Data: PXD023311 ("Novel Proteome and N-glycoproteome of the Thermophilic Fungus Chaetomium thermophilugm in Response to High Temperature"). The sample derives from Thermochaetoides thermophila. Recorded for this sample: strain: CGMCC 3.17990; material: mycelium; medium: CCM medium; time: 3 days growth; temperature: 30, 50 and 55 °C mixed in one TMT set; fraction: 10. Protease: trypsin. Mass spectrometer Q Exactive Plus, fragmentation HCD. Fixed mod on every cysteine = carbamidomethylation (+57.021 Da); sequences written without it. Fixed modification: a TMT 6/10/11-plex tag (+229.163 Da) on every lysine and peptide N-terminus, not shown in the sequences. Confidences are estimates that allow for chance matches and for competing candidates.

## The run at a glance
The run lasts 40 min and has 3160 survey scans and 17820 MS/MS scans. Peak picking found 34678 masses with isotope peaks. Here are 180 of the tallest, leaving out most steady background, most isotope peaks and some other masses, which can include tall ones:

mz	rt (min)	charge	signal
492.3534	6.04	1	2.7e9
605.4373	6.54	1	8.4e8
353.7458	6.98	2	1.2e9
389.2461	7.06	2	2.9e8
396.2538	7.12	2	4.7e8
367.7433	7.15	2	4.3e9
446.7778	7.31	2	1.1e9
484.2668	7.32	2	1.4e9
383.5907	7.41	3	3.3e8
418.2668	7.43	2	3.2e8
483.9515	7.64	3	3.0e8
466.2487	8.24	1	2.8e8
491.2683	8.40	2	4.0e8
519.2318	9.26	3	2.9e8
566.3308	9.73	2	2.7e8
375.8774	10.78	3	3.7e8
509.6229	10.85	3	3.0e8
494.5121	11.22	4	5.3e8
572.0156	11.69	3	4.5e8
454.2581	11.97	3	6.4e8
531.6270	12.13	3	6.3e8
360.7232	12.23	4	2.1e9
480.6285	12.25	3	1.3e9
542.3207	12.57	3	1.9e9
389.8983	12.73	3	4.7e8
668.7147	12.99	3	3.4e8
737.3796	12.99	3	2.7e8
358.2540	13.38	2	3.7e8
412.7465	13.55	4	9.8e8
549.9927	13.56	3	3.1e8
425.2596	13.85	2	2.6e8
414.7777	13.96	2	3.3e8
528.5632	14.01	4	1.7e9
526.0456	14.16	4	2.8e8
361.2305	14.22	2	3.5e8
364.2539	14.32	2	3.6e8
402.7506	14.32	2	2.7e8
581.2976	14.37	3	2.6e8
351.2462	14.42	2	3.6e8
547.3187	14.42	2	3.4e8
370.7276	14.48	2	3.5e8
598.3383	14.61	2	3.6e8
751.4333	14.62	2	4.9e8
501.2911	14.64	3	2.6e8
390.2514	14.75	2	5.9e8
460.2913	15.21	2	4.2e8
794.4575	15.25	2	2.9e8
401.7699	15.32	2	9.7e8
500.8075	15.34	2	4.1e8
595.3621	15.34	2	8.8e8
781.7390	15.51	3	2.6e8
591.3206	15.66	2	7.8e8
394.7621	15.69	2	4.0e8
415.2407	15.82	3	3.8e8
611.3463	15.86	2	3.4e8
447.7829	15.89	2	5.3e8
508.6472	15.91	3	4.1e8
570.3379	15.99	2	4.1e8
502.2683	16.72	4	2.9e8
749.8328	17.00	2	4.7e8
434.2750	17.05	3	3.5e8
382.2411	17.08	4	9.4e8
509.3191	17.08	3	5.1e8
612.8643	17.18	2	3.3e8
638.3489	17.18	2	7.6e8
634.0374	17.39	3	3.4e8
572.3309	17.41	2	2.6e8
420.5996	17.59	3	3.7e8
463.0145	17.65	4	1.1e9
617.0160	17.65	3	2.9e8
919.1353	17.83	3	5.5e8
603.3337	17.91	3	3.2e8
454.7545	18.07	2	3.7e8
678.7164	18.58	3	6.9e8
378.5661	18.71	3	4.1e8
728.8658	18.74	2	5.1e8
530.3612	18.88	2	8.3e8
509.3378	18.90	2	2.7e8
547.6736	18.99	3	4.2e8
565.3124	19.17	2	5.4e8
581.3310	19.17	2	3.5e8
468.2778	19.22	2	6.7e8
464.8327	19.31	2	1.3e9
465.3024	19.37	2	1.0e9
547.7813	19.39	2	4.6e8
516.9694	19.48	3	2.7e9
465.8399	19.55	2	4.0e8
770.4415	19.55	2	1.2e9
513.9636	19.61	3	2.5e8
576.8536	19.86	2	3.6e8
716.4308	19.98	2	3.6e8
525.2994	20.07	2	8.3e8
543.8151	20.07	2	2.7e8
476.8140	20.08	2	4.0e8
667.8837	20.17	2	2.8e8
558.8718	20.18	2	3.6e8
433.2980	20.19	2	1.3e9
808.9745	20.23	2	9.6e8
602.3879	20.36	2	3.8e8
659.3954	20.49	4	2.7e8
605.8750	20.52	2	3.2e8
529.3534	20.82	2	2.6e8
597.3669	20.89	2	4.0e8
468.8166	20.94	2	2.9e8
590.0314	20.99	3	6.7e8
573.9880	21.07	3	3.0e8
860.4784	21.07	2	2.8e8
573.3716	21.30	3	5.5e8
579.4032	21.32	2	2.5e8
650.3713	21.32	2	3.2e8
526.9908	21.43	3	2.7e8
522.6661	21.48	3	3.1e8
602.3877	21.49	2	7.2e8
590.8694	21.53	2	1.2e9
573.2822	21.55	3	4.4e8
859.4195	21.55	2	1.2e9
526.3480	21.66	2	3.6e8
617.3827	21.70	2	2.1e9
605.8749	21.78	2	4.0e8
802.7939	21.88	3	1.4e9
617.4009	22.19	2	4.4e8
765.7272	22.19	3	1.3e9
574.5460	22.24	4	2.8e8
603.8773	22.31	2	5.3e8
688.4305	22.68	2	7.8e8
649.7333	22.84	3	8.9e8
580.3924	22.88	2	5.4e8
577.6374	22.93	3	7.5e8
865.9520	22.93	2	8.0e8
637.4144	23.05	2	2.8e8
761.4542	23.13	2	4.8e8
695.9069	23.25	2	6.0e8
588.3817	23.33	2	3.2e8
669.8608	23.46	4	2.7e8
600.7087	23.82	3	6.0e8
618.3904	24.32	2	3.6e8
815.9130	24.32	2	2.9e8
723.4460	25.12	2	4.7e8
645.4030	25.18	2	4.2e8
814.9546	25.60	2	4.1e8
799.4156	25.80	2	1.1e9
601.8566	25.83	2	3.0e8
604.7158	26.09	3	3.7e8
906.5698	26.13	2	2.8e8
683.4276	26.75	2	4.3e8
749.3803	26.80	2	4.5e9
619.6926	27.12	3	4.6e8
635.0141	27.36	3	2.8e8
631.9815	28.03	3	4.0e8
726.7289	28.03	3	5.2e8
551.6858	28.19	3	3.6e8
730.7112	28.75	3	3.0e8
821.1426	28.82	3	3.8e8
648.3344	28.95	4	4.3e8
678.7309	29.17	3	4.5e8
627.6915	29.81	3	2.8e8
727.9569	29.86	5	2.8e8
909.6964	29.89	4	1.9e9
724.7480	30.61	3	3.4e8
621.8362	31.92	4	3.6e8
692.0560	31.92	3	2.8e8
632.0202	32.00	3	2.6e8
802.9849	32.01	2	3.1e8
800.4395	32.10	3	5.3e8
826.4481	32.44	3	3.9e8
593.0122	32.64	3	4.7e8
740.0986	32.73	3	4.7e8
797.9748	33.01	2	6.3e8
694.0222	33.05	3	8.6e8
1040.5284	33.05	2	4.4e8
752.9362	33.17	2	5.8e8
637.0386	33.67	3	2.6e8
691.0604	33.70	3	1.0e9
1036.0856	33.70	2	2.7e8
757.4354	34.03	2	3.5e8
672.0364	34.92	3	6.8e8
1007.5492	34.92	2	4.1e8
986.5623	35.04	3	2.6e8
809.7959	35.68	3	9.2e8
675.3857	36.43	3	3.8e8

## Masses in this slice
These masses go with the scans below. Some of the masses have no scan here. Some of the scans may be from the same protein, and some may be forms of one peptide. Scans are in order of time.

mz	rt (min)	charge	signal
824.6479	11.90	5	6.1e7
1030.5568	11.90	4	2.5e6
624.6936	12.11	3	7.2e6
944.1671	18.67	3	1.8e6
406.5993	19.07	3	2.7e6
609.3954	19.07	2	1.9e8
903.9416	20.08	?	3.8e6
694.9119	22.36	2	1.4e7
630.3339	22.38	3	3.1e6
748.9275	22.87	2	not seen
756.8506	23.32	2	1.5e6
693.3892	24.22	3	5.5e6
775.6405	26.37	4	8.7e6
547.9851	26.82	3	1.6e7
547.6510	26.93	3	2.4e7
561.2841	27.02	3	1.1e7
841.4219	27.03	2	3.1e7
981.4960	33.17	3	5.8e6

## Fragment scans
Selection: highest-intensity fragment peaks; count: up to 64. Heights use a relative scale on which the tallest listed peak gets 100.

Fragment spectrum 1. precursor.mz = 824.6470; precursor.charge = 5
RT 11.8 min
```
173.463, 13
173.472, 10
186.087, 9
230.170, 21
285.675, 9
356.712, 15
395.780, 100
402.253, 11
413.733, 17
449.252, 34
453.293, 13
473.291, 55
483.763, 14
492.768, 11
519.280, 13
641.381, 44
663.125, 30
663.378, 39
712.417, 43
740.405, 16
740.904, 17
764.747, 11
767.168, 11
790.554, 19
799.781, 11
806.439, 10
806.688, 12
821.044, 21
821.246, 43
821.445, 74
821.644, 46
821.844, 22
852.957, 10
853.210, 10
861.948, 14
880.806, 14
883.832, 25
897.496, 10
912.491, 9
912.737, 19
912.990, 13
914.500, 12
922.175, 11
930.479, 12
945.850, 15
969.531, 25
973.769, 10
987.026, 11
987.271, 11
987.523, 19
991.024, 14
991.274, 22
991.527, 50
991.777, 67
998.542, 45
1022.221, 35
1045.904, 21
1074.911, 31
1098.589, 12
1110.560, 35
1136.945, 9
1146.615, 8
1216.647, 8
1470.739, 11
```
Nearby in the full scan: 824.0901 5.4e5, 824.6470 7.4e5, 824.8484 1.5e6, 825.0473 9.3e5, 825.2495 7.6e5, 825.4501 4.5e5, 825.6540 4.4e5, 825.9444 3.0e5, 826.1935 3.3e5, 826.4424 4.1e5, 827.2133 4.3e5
What each peak is:
* 790.554 = y3
* 395.780 = y3^2
* 453.293 = y4^2
* 740.405 = y10^2
* 861.948 = y12^2
* 1146.615 = y15^2
* 764.747 = y15^3
* 883.832 = y16^3
* 922.175 = y17^3
* 945.850 = y18^3
* 969.531 = y19^3
* 998.542 = y20^3
* 1022.221 = y21^3
* 1045.904 = y22^3
* 1074.911 = y23^3
* 1098.589 = y24^3
* 402.253 = b2
* 473.291 = b3
* 641.381 = b5
* 712.417 = b6
* 897.496 = b8
* 1470.739 = b15
* 914.500 = b16^2
* 799.781 = b19^3
* 880.806 = b21^3
* 1110.560 = b28^3
* 821.044 = precursor-H2O^5
* 821.246 = precursor-NH3^5
* 186.087 = internal AN
* 230.170 = cleaved tag
* 740.904 = y10^2 13C
* 821.445 = precursor-NH3^5 13C
* 821.644 = precursor-NH3^5 13C2
* 821.844 = precursor-NH3^5 13C3
Leading candidate: TAAPAANASAASAADKPKDQDASEESADGKK
Match probability: 0.99
From: Uncharacterized protein (CTHT_0021640, G0S3L0, Chaetomium thermophilum)

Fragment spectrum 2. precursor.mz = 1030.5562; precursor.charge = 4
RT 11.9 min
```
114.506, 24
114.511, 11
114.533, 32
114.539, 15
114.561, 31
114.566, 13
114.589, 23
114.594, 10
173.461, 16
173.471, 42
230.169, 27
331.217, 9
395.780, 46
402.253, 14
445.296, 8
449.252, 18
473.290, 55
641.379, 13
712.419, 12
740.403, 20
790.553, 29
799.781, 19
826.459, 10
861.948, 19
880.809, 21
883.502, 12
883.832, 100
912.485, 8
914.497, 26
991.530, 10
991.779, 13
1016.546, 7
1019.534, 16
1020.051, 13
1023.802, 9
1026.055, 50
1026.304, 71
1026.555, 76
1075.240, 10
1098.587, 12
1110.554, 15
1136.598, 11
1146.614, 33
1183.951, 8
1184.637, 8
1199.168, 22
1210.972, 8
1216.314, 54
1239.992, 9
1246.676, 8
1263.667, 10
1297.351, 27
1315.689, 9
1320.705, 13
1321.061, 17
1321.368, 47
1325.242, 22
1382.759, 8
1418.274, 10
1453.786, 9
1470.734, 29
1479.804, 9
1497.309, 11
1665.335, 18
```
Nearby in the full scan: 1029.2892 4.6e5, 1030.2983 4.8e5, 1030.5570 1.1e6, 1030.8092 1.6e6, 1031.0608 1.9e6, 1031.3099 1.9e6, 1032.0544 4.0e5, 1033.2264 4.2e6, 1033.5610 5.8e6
The same neutral mass as scan 1, in a different charge state and at about the same time. The peaks in common include that scan's b28^3, y3, y3^2, y10^2, y12^2, y15^2, y16^3 and y24^3.
What each peak is:
* 790.553 = y3
* 395.780 = y3^2
* 1479.804 = y10
* 740.403 = y10^2
* 861.948 = y12^2
* 1146.614 = y15^2
* 1325.242 = y16^2
* 883.832 = y16^3
* 1382.759 = y17^2
* 1418.274 = y18^2
* 1453.786 = y19^2
* 1497.309 = y20^2
* 1098.587 = y24^3
* 1136.598 = y25^3
* 1183.951 = y27^3
* 1216.314 = y28^3
* 912.485 = y28^4
* 1239.992 = y29^3
* 1263.667 = y30^3
* 331.217 = b1
* 402.253 = b2
* 473.290 = b3
* 641.379 = b5
* 712.419 = b6
* 826.459 = b7
* 1470.734 = b15
* 914.497 = b16^2
* 1199.168 = b19^2
* 799.781 = b19^3
* 1320.705 = b21^2
* 880.809 = b21^3
* 1019.534 = b25^3
* 1665.335 = b28^2
* 1110.554 = b28^3
* 445.296 = a3
* 1026.055 = precursor-H2O^4
* 1026.304 = precursor-NH3^4
* 230.169 = cleaved tag
* 1026.555 = precursor-NH3^4 13C
Leading candidate: TAAPAANASAASAADKPKDQDASEESADGKK
Match probability: 0.99
From: Uncharacterized protein (CTHT_0021640, G0S3L0, Chaetomium thermophilum)

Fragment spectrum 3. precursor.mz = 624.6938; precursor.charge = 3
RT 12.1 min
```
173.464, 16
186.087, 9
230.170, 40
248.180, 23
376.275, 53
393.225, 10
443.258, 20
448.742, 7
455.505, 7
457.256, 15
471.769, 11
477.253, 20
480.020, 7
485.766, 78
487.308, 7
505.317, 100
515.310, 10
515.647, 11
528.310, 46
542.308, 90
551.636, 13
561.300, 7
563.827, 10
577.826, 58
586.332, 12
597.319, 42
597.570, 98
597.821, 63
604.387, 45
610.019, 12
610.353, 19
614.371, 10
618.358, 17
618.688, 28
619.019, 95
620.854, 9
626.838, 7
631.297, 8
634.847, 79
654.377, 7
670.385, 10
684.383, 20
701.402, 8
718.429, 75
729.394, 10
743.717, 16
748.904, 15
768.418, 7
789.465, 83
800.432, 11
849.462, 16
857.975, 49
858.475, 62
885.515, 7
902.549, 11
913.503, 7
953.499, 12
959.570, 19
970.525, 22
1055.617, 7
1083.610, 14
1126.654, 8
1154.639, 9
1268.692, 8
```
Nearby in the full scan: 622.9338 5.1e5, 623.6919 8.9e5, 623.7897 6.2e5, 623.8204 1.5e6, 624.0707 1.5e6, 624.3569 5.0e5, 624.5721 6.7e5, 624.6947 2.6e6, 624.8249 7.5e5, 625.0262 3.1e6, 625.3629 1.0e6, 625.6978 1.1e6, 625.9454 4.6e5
What each peak is:
* 376.275 = y1
* 505.317 = y2
* 604.387 = y3
* 718.429 = y4
* 789.465 = y5
* 902.549 = y6
* 959.570 = y7
* 393.225 = b5^2
* 913.503 = b6
* 457.256 = b6^2
* 970.525 = b7
* 485.766 = b7^2
* 1083.610 = b8
* 542.308 = b8^2
* 1154.639 = b9
* 577.826 = b9^2
* 1268.692 = b10
* 634.847 = b10^2
* 684.383 = b11^2
* 748.904 = b12^2
* 487.308 = y2-H2O
* 701.402 = y4-NH3
* 885.515 = y6-NH3
* 654.377 = b4-NH3
* 768.418 = b5-NH3
* 448.742 = b6-NH3^2
* 953.499 = b7-NH3
* 477.253 = b7-NH3^2
* 1055.617 = a8
* 1126.654 = a9
* 618.688 = precursor-H2O^3
* 619.019 = precursor-NH3^3
* 186.087 = internal QG
* 230.170 = cleaved tag
Leading candidate: RTPSNQGLANVEK
Match probability: 0.99
From: Amino-acid acetyltransferase, mitochondrial (CTHT_0032970, G0S5H4, Chaetomium thermophilum)

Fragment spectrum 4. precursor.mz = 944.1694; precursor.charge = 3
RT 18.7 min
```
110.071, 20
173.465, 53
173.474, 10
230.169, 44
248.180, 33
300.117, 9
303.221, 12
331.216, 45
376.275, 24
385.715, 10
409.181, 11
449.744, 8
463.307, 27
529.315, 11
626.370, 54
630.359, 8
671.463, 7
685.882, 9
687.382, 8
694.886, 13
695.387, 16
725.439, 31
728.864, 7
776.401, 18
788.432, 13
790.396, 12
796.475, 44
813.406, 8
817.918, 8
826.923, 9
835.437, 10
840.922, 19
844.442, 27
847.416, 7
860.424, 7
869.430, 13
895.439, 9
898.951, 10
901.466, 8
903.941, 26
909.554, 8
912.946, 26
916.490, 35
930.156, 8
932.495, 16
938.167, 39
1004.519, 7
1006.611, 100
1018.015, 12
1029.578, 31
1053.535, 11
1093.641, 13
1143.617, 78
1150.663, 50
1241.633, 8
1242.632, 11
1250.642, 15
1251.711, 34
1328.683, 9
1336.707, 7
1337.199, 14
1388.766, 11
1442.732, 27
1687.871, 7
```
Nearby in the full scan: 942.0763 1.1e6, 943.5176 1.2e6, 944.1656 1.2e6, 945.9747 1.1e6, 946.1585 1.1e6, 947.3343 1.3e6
What each peak is:
* 376.275 = y1
* 463.307 = y2
* 626.370 = y3
* 725.439 = y4
* 796.475 = y5
* 909.554 = y6
* 1006.611 = y7
* 1093.641 = y8
* 1150.663 = y9
* 1251.711 = y10
* 1388.766 = y11
* 694.886 = y11^2
* 1687.871 = y14
* 844.442 = y14^2
* 901.466 = y15^2
* 1250.642 = y22^2
* 331.216 = b1
* 529.315 = b3
* 630.359 = b4
* 687.382 = b5
* 788.432 = b6
* 916.490 = b7
* 1029.578 = b8
* 1143.617 = b9
* 1442.732 = b12
* 790.396 = b13^2
* 840.922 = b14^2
* 869.430 = b15^2
* 912.946 = b16^2
* 1018.015 = b18^2
* 1053.535 = b19^2
* 685.882 = y11-H2O^2
* 835.437 = y14-H2O^2
* 1241.633 = y22-H2O^2
* 860.424 = b15-H2O^2
* 903.941 = b16-H2O^2
* 303.221 = a1
* 938.167 = precursor-H2O^3
* 300.117 = internal PSD
* 110.071 = immonium H
* 230.169 = cleaved tag
* 695.387 = y11^2 13C
Leading candidate: TPTTGTQLNPSDHTGSPIAVYSK
Match probability: 0.99
From: L-glutamate gamma-semialdehyde dehydrogenase (CTHT_0060010, G0SEX2, Chaetomium thermophilum)

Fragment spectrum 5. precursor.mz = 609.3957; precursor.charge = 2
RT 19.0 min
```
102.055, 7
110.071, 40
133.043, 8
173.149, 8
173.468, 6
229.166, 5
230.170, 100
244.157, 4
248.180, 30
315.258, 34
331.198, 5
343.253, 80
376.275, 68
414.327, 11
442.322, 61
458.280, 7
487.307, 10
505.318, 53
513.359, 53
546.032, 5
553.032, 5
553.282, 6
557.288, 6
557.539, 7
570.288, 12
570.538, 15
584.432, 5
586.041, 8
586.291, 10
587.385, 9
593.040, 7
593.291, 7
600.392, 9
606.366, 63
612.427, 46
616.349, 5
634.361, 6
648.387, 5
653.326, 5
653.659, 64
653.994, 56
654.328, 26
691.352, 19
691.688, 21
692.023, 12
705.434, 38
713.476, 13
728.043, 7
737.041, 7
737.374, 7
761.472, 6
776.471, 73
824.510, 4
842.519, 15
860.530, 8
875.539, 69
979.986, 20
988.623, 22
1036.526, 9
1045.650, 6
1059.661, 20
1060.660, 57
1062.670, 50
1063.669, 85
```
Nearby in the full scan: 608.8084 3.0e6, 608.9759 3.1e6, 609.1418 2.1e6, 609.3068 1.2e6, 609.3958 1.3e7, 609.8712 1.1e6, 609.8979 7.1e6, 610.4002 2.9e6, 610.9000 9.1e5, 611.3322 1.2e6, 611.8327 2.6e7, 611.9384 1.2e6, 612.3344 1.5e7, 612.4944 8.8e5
What each peak is:
* 376.275 = y1
* 505.318 = y2
* 606.366 = y3
* 705.434 = y4
* 776.471 = y5
* 875.539 = y6
* 343.253 = b1
* 442.322 = b2
* 513.359 = b3
* 612.427 = b4
* 713.476 = b5
* 842.519 = b6
* 487.307 = y2-H2O
* 824.510 = b6-H2O
* 315.258 = a1
* 414.327 = a2
* 584.432 = a4
* 600.392 = precursor-H2O^2
* 102.055 = immonium E
* 230.170 = cleaved tag
Leading candidate: LVAVTEK
Match probability: 0.99
From: Eukaryotic translation initiation factor 3 subunit I (TIF34, G0S9H3, Chaetomium thermophilum)

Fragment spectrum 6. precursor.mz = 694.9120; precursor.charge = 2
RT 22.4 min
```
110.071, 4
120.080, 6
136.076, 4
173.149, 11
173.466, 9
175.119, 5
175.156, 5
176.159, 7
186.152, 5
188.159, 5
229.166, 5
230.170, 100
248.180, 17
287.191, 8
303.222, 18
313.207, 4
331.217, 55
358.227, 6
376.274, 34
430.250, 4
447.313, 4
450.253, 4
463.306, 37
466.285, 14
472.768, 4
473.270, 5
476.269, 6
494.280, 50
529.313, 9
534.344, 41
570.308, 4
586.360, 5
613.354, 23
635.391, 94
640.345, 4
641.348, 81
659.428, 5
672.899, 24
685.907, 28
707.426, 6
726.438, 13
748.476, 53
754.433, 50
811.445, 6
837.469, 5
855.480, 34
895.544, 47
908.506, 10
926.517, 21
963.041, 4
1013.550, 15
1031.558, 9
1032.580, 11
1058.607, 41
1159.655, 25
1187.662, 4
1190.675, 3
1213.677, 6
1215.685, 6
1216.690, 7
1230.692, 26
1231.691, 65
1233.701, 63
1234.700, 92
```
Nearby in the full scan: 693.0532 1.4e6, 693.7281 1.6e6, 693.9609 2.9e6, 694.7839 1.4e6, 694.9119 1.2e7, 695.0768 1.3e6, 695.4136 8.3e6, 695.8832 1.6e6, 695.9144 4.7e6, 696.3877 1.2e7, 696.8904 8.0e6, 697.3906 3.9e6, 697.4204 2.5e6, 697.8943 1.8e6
What each peak is:
* 376.274 = y1
* 463.306 = y2
* 534.344 = y3
* 635.391 = y4
* 748.476 = y5
* 895.544 = y6
* 1058.607 = y7
* 331.217 = b1
* 494.280 = b2
* 641.348 = b3
* 754.433 = b4
* 855.480 = b5
* 926.517 = b6
* 1013.550 = b7
* 476.269 = b2-H2O
* 837.469 = b5-H2O
* 908.506 = b6-H2O
* 303.222 = a1
* 466.285 = a2
* 613.354 = a3
* 726.438 = a4
* 685.907 = precursor-H2O^2
* 120.080 = immonium F
* 136.076 = immonium Y
* 230.170 = cleaved tag
Leading candidate: TYFITASK
Match probability: 0.99
From: Eukaryotic translation initiation factor 3 subunit I (TIF34, G0S9H3, Chaetomium thermophilum)

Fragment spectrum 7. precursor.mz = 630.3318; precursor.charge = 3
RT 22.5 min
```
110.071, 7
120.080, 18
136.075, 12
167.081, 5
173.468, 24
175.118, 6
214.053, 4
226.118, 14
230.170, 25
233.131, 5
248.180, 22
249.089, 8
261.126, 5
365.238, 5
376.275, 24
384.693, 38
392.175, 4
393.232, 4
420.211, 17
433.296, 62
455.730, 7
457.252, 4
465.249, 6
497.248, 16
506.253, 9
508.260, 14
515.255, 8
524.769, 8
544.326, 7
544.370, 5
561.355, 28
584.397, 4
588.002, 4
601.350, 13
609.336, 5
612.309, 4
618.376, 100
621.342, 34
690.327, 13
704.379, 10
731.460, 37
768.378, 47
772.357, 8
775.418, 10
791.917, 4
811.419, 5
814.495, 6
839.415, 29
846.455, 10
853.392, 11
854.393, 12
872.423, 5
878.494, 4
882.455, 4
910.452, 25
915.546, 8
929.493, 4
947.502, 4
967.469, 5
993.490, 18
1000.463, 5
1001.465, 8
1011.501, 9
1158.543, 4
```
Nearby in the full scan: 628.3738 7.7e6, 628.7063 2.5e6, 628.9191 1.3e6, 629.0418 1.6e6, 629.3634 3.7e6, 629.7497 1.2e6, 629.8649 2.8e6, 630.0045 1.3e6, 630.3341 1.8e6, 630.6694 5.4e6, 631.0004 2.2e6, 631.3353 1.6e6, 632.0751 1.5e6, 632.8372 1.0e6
What each peak is:
* 376.275 = y1
* 433.296 = y2
* 561.355 = y3
* 618.376 = y4
* 731.460 = y5
* 878.494 = y6
* 393.232 = b1
* 508.260 = b2
* 621.342 = b3
* 768.378 = b4
* 839.415 = b5
* 910.452 = b6
* 1011.501 = b7
* 1158.543 = b8
* 544.326 = y3-NH3
* 601.350 = y4-NH3
* 814.495 = y6-CH4SO
* 915.546 = y7-CH4SO
* 704.379 = b4-CH4SO
* 775.418 = b5-CH4SO
* 846.455 = b6-CH4SO
* 947.502 = b7-CH4SO
* 993.490 = b7-H2O
* 365.238 = a1
* 811.419 = a5
* 882.455 = a6
* 233.131 = internal LM[Oxidation]-CO
* 249.089 = internal TM[Oxidation]
* 261.126 = internal LM[Oxidation]
* 136.075 = immonium Y
* 230.170 = cleaved tag
Leading candidate: YDLM[Oxidation]AATM[Oxidation]LGQGK
Match probability: 0.99
From: L-glutamate gamma-semialdehyde dehydrogenase (CTHT_0060010, G0SEX2, Chaetomium thermophilum)

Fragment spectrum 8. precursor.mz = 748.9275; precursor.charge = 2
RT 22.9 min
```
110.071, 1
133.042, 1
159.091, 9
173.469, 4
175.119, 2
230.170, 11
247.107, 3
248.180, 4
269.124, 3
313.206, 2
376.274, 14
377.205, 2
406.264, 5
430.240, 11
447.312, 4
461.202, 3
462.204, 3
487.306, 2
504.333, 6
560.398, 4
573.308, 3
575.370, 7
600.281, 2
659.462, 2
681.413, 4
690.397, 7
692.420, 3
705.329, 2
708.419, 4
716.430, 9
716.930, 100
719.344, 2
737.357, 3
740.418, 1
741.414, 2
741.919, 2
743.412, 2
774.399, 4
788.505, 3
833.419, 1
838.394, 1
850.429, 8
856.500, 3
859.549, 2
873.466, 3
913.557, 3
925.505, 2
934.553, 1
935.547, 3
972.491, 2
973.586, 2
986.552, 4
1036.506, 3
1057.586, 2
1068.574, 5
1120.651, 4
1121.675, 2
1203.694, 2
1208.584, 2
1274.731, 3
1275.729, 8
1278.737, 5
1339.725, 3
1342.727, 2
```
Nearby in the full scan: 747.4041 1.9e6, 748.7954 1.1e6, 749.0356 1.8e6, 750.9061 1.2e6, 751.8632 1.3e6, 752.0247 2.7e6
What each peak is:
* 376.274 = y1
* 447.312 = y2
* 560.398 = y3
* 659.462 = y4
* 788.505 = y5
* 859.549 = y6
* 973.586 = y7
* 1120.651 = y8
* 377.205 = b1
* 838.394 = b5
* 774.399 = b5-CH4SO
* 873.466 = b6-CH4SO
* 986.552 = b7-CH4SO
* 1057.586 = b8-CH4SO
* 716.930 = precursor-CH4SO^2
* 740.418 = precursor-NH3^2
* 230.170 = cleaved tag
Leading candidate: M[Oxidation]FNAEVLAK
Match probability: 0.90
From: Serine/threonine-protein phosphatase 2A activator (CTHT_0042360, G0SAI0, Chaetomium thermophilum)

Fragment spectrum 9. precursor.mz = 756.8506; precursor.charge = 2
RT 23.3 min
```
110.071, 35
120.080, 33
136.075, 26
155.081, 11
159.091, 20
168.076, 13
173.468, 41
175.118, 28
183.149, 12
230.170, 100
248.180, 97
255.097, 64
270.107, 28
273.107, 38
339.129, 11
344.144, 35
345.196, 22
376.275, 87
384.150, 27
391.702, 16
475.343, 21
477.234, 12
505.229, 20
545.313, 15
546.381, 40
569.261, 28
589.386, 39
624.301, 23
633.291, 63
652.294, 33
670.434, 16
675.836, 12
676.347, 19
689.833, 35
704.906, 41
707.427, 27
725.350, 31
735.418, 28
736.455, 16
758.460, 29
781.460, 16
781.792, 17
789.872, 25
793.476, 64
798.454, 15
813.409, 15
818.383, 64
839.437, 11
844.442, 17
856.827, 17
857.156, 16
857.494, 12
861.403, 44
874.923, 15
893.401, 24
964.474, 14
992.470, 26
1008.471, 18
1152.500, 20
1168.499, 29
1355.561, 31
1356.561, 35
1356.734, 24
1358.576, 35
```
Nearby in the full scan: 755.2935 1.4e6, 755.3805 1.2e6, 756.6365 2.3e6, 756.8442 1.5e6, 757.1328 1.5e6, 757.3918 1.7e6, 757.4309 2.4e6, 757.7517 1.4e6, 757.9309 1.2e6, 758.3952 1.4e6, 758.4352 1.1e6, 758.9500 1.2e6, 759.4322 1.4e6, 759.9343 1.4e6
What each peak is:
* 175.118 = y1
* 861.403 = y7
* 1008.471 = y8
* 1168.499 = y9
* 345.196 = b1
* 505.229 = b2
* 652.294 = b3
* 893.401 = b6
* 992.470 = b7
* 1152.500 = b8
* 477.234 = a2
* 624.301 = a3
* 964.474 = a7
* 120.080 = immonium F
* 159.091 = immonium W
* 230.170 = cleaved tag
Leading candidate: DCFPSGVCWR
Match probability: 0.99
From: Amino-acid acetyltransferase, mitochondrial (CTHT_0032970, G0S5H4, Chaetomium thermophilum)

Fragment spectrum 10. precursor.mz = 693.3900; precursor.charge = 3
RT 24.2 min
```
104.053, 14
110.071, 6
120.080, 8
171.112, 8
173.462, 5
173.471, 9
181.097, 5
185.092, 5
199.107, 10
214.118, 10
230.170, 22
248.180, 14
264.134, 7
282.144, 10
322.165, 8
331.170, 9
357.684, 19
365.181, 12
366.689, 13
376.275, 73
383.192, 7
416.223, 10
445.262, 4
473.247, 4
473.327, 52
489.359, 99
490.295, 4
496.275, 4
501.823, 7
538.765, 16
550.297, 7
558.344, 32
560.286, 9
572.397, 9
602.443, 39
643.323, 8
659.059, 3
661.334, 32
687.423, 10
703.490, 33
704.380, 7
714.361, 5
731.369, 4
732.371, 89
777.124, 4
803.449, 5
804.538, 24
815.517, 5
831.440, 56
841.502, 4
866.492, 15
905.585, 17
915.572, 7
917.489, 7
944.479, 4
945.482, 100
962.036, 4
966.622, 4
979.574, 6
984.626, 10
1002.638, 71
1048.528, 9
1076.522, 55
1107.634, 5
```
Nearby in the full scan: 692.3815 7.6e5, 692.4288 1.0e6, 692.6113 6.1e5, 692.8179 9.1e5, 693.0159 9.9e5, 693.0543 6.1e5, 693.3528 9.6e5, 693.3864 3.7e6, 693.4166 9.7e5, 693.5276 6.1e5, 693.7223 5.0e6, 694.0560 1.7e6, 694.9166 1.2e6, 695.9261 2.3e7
What each peak is:
* 376.275 = y1
* 489.359 = y2
* 602.443 = y3
* 703.490 = y4
* 804.538 = y5
* 905.585 = y6
* 1002.638 = y7
* 501.823 = y7^2
* 560.286 = b3
* 661.334 = b4
* 732.371 = b5
* 831.440 = b6
* 945.482 = b7
* 1076.522 = b8
* 984.626 = y7-H2O
* 643.323 = b4-H2O
* 714.361 = b5-H2O
* 704.380 = a5
* 803.449 = a6
* 917.489 = a7
* 1048.528 = a8
* 171.112 = internal AV
* 181.097 = internal PT-H2O
* 199.107 = internal PT
* 214.118 = internal VN
* 104.053 = immonium M
* 230.170 = cleaved tag
Leading candidate: SENTAVNMPTTTLLK
Match probability: 0.99
From: Amino-acid acetyltransferase, mitochondrial (CTHT_0032970, G0S5H4, Chaetomium thermophilum)

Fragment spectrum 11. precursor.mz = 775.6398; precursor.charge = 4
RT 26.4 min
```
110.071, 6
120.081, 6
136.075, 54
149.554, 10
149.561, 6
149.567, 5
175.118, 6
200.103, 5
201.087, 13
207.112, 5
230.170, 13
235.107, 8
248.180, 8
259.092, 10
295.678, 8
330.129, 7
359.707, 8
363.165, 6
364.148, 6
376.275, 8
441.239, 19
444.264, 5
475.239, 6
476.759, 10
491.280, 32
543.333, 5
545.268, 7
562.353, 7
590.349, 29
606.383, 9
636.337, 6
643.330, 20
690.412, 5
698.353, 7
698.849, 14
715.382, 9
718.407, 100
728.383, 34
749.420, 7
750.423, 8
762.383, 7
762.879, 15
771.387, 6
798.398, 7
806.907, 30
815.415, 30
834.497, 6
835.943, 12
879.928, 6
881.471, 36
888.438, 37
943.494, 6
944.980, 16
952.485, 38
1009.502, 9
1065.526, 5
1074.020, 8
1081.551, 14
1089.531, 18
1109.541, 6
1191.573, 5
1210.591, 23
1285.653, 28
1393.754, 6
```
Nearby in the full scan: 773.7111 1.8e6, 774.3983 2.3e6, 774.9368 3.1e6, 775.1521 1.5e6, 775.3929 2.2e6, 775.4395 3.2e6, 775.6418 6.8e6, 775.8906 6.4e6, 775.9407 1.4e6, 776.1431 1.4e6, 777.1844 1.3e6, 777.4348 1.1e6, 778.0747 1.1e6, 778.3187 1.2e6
What each peak is:
* 175.118 = y1
* 475.239 = y3
* 728.383 = y6
* 815.415 = y7
* 1089.531 = y9
* 545.268 = y9^2
* 1285.653 = y11
* 643.330 = y11^2
* 771.387 = y13^2
* 806.907 = y14^2
* 888.438 = y15^2
* 944.980 = y16^2
* 1009.502 = y17^2
* 1109.541 = y19^2
* 491.280 = b2
* 590.349 = b3
* 718.407 = b4
* 881.471 = b5
* 1081.551 = b7
* 1210.591 = b8
* 698.353 = y12-H2O^2
* 698.849 = y12-NH3^2
* 762.383 = y13-H2O^2
* 762.879 = y13-NH3^2
* 879.928 = y15-NH3^2
* 1065.526 = b16-NH3^2
* 562.353 = a3
* 690.412 = a4
* 200.103 = internal AQ
* 201.087 = internal AE
* 207.112 = internal YA-CO
* 235.107 = internal YA
* 259.092 = internal EE
* 330.129 = internal AEE
* 363.165 = internal QYA
* 364.148 = internal YAE
* 110.071 = immonium H
* 120.081 = immonium F
* 136.075 = immonium Y
* 230.170 = cleaved tag
Leading candidate: FNVQYAEELYAQQPVHHSPGVWNR via the M+1 peak
Match probability: 0.99
From: L-glutamate gamma-semialdehyde dehydrogenase (CTHT_0060010, G0SEX2, Chaetomium thermophilum)

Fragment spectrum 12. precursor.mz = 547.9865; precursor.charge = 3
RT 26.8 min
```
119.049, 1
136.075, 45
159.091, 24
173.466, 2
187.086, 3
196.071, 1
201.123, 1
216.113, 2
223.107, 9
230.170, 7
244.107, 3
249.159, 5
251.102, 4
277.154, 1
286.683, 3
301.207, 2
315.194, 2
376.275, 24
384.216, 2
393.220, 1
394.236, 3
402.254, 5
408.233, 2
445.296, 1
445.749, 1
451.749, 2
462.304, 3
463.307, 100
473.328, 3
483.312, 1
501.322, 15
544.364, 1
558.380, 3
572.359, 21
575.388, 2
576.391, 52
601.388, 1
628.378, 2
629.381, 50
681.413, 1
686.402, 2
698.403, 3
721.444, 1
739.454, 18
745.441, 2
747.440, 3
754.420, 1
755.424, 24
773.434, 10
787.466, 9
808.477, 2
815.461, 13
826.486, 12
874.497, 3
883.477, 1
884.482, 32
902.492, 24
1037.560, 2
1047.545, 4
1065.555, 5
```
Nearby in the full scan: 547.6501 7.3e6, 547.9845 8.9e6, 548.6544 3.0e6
What each peak is:
* 376.275 = y1
* 463.307 = y2
* 576.391 = y3
* 739.454 = y4
* 826.486 = y5
* 301.207 = b1
* 402.254 = b2
* 501.322 = b3
* 572.359 = b4
* 629.381 = b5
* 815.461 = b6
* 902.492 = b7
* 1065.555 = b8
* 445.296 = y2-H2O
* 558.380 = y3-H2O
* 721.444 = y4-H2O
* 808.477 = y5-H2O
* 483.312 = b3-H2O
* 884.482 = b7-H2O
* 1047.545 = b8-H2O
* 473.328 = a3
* 544.364 = a4
* 601.388 = a5
* 787.466 = a6
* 874.497 = a7
* 1037.560 = a8
* 201.123 = internal TV
* 216.113 = internal GW-CO
* 223.107 = internal SY-CO
* 244.107 = internal GW
* 249.159 = internal YL-CO
* 251.102 = internal SY
* 277.154 = internal YL
* 136.075 = immonium Y
* 159.091 = immonium W
* 230.170 = cleaved tag
Leading candidate: ATVAGWSYLSK via the M+1 peak
Match probability: 0.99
From: Eukaryotic translation initiation factor 3 subunit I (TIF34, G0S9H3, Chaetomium thermophilum)

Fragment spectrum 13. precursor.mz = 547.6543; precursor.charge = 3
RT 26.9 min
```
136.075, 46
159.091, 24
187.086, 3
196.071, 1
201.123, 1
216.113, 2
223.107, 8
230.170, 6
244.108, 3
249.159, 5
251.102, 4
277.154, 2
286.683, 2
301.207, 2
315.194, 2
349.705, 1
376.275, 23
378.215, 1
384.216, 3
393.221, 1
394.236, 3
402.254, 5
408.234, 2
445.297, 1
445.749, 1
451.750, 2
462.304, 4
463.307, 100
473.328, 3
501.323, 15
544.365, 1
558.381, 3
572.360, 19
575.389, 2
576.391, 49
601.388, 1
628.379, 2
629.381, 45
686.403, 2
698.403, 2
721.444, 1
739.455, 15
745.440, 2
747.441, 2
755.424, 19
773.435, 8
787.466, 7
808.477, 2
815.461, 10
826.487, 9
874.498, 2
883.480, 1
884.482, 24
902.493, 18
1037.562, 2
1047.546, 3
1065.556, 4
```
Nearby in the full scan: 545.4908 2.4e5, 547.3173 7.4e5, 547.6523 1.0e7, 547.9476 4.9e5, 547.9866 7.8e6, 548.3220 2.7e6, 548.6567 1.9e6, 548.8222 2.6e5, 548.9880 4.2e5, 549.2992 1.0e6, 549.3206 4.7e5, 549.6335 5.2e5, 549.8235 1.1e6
What each peak is:
* 376.275 = y1
* 463.307 = y2
* 576.391 = y3
* 739.455 = y4
* 826.487 = y5
* 301.207 = b1
* 402.254 = b2
* 501.323 = b3
* 572.360 = b4
* 629.381 = b5
* 815.461 = b6
* 902.493 = b7
* 1065.556 = b8
* 445.297 = y2-H2O
* 558.381 = y3-H2O
* 721.444 = y4-H2O
* 808.477 = y5-H2O
* 884.482 = b7-H2O
* 1047.546 = b8-H2O
* 473.328 = a3
* 544.365 = a4
* 601.388 = a5
* 787.466 = a6
* 874.498 = a7
* 1037.562 = a8
* 201.123 = internal TV
* 216.113 = internal GW-CO
* 223.107 = internal SY-CO
* 244.108 = internal GW
* 249.159 = internal YL-CO
* 251.102 = internal SY
* 277.154 = internal YL
* 136.075 = immonium Y
* 159.091 = immonium W
* 230.170 = cleaved tag
Leading candidate: ATVAGWSYLSK
Match probability: 0.90
From: Eukaryotic translation initiation factor 3 subunit I (TIF34, G0S9H3, Chaetomium thermophilum)

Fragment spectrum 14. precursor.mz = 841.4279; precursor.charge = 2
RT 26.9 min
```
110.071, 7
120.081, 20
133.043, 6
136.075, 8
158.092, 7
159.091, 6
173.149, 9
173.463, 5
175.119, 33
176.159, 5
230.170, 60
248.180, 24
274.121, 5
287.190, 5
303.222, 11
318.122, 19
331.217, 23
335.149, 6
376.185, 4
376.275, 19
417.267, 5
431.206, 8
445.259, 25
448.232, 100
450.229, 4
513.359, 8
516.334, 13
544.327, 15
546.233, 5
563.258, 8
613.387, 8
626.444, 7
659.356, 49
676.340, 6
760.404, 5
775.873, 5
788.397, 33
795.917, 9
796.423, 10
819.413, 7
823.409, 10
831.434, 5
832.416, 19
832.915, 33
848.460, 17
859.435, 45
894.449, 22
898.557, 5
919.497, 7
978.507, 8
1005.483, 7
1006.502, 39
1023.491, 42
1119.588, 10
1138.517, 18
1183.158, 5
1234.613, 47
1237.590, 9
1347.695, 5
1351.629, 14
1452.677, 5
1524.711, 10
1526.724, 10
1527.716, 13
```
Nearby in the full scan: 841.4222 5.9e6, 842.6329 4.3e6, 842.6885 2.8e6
What each peak is:
* 175.119 = y1
* 335.149 = y2
* 448.232 = y3
* 563.258 = y4
* 676.340 = y5
* 823.409 = y6
* 894.449 = y7
* 1023.491 = y8
* 1138.517 = y9
* 1237.590 = y10
* 1351.629 = y11
* 331.217 = b1
* 445.259 = b2
* 544.327 = b3
* 659.356 = b4
* 788.397 = b5
* 859.435 = b6
* 1006.502 = b7
* 1119.588 = b8
* 1234.613 = b9
* 1347.695 = b10
* 158.092 = y1-NH3
* 318.122 = y2-NH3
* 431.206 = y3-NH3
* 546.233 = y4-NH3
* 1005.483 = y8-H2O
* 303.222 = a1
* 417.267 = a2
* 516.334 = a3
* 760.404 = a5
* 831.434 = a6
* 978.507 = a7
* 832.416 = precursor-H2O^2
* 832.915 = precursor-NH3^2
* 274.121 = internal LC
* 376.185 = internal FID
* 120.081 = immonium F
* 133.043 = immonium C(cam)
* 230.170 = cleaved tag
Leading candidate: TNVDEAFIDLCR
Match probability: 0.90
From: Putative GTP-binding protein (CTHT_0013010, G0S1B5, Chaetomium thermophilum)

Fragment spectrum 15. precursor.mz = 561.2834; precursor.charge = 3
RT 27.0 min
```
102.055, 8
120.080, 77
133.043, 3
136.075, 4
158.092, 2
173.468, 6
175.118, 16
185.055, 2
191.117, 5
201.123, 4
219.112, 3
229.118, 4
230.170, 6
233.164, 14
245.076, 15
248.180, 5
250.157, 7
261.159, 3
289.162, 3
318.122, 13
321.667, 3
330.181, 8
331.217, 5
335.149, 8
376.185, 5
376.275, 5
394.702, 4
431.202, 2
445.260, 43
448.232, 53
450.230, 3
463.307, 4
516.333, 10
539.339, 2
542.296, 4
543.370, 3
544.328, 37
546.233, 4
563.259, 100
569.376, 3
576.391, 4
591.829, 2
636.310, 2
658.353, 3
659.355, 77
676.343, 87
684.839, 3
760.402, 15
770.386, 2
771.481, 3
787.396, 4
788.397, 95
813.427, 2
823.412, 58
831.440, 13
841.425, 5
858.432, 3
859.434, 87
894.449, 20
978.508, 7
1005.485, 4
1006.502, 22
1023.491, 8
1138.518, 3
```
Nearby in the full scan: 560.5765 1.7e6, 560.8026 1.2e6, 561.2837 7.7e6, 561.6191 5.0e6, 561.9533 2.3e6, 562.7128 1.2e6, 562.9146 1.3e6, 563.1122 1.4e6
Same neutral mass as scan 14, in a different charge state and at about the same time. The peaks in common include that scan's y2, y3, y4, y5, y6, y7, y8 and y9.
What each peak is:
* 175.118 = y1
* 335.149 = y2
* 448.232 = y3
* 563.259 = y4
* 676.343 = y5
* 823.412 = y6
* 894.449 = y7
* 1023.491 = y8
* 1138.518 = y9
* 331.217 = b1
* 445.260 = b2
* 544.328 = b3
* 659.355 = b4
* 788.397 = b5
* 859.434 = b6
* 1006.502 = b7
* 158.092 = y1-NH3
* 318.122 = y2-NH3
* 431.202 = y3-NH3
* 546.233 = y4-NH3
* 1005.485 = y8-H2O
* 770.386 = b5-H2O
* 841.425 = b6-H2O
* 516.333 = a3
* 760.402 = a5
* 831.440 = a6
* 978.508 = a7
* 191.117 = internal AF-CO
* 201.123 = internal ID-CO
* 219.112 = internal AF
* 229.118 = internal ID
* 233.164 = internal FI-CO
* 245.076 = internal DE
* 261.159 = internal FI
* 376.185 = internal FID
* 102.055 = immonium E
* 120.080 = immonium F
* 133.043 = immonium C(cam)
* 230.170 = cleaved tag
Leading candidate: TNVDEAFIDLCR
Match probability: 0.99
From: Putative GTP-binding protein (CTHT_0013010, G0S1B5, Chaetomium thermophilum)

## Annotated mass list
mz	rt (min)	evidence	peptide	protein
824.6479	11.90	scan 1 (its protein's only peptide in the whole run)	TAAPAANASAASAADKPKDQDASEESADGKK	Uncharacterized protein (G0S3L0) (rests on one peptide)
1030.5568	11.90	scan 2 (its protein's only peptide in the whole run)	TAAPAANASAASAADKPKDQDASEESADGKK	Uncharacterized protein (G0S3L0) (rests on one peptide)
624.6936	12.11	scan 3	RTPSNQGLANVEK	Amino-acid acetyltransferase, mitochondrial (G0S5H4)
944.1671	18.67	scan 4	TPTTGTQLNPSDHTGSPIAVYSK	L-glutamate gamma-semialdehyde dehydrogenase (G0SEX2)
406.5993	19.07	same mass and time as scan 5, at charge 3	LVAVTEK	TIF34
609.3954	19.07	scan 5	LVAVTEK	TIF34
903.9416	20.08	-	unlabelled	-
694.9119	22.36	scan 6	TYFITASK	TIF34
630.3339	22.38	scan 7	YDLM[Oxidation]AATM[Oxidation]LGQGK	L-glutamate gamma-semialdehyde dehydrogenase (G0SEX2)
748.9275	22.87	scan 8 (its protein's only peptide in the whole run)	M[Oxidation]FNAEVLAK	Serine/threonine-protein phosphatase 2A activator (G0SAI0) (rests on one peptide)
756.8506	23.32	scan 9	DCFPSGVCWR	Amino-acid acetyltransferase, mitochondrial (G0S5H4)
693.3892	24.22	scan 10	SENTAVNMPTTTLLK	Amino-acid acetyltransferase, mitochondrial (G0S5H4)
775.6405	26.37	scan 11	FNVQYAEELYAQQPVHHSPGVWNR via the M+1 peak	L-glutamate gamma-semialdehyde dehydrogenase (G0SEX2)
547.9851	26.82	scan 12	ATVAGWSYLSK via the M+1 peak	TIF34
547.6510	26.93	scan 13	ATVAGWSYLSK	TIF34
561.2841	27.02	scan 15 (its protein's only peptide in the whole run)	TNVDEAFIDLCR	Putative GTP-binding protein (G0S1B5) (rests on one peptide)
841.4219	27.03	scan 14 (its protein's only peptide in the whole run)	TNVDEAFIDLCR	Putative GTP-binding protein (G0S1B5) (rests on one peptide)
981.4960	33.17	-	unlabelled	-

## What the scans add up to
- Scans 3, 9 and 10: 3 peptides of Amino-acid acetyltransferase, mitochondrial (CTHT_0032970, G0S5H4, Chaetomium thermophilum). These scans cover residues 354-366, 407-421 and 548-557 of its 621 residues.
- Scans 4, 7 and 11: 3 peptides of L-glutamate gamma-semialdehyde dehydrogenase (CTHT_0060010, G0SEX2, Chaetomium thermophilum). These scans cover residues 57-79, 124-136 and 155-178 of its 1051 residues.
- Scans 5, 6, 12 and 13: 3 peptides of Eukaryotic translation initiation factor 3 subunit I (TIF34, G0S9H3, Chaetomium thermophilum). These scans cover residues 108-114, 150-160 and 204-211 of its 354 residues.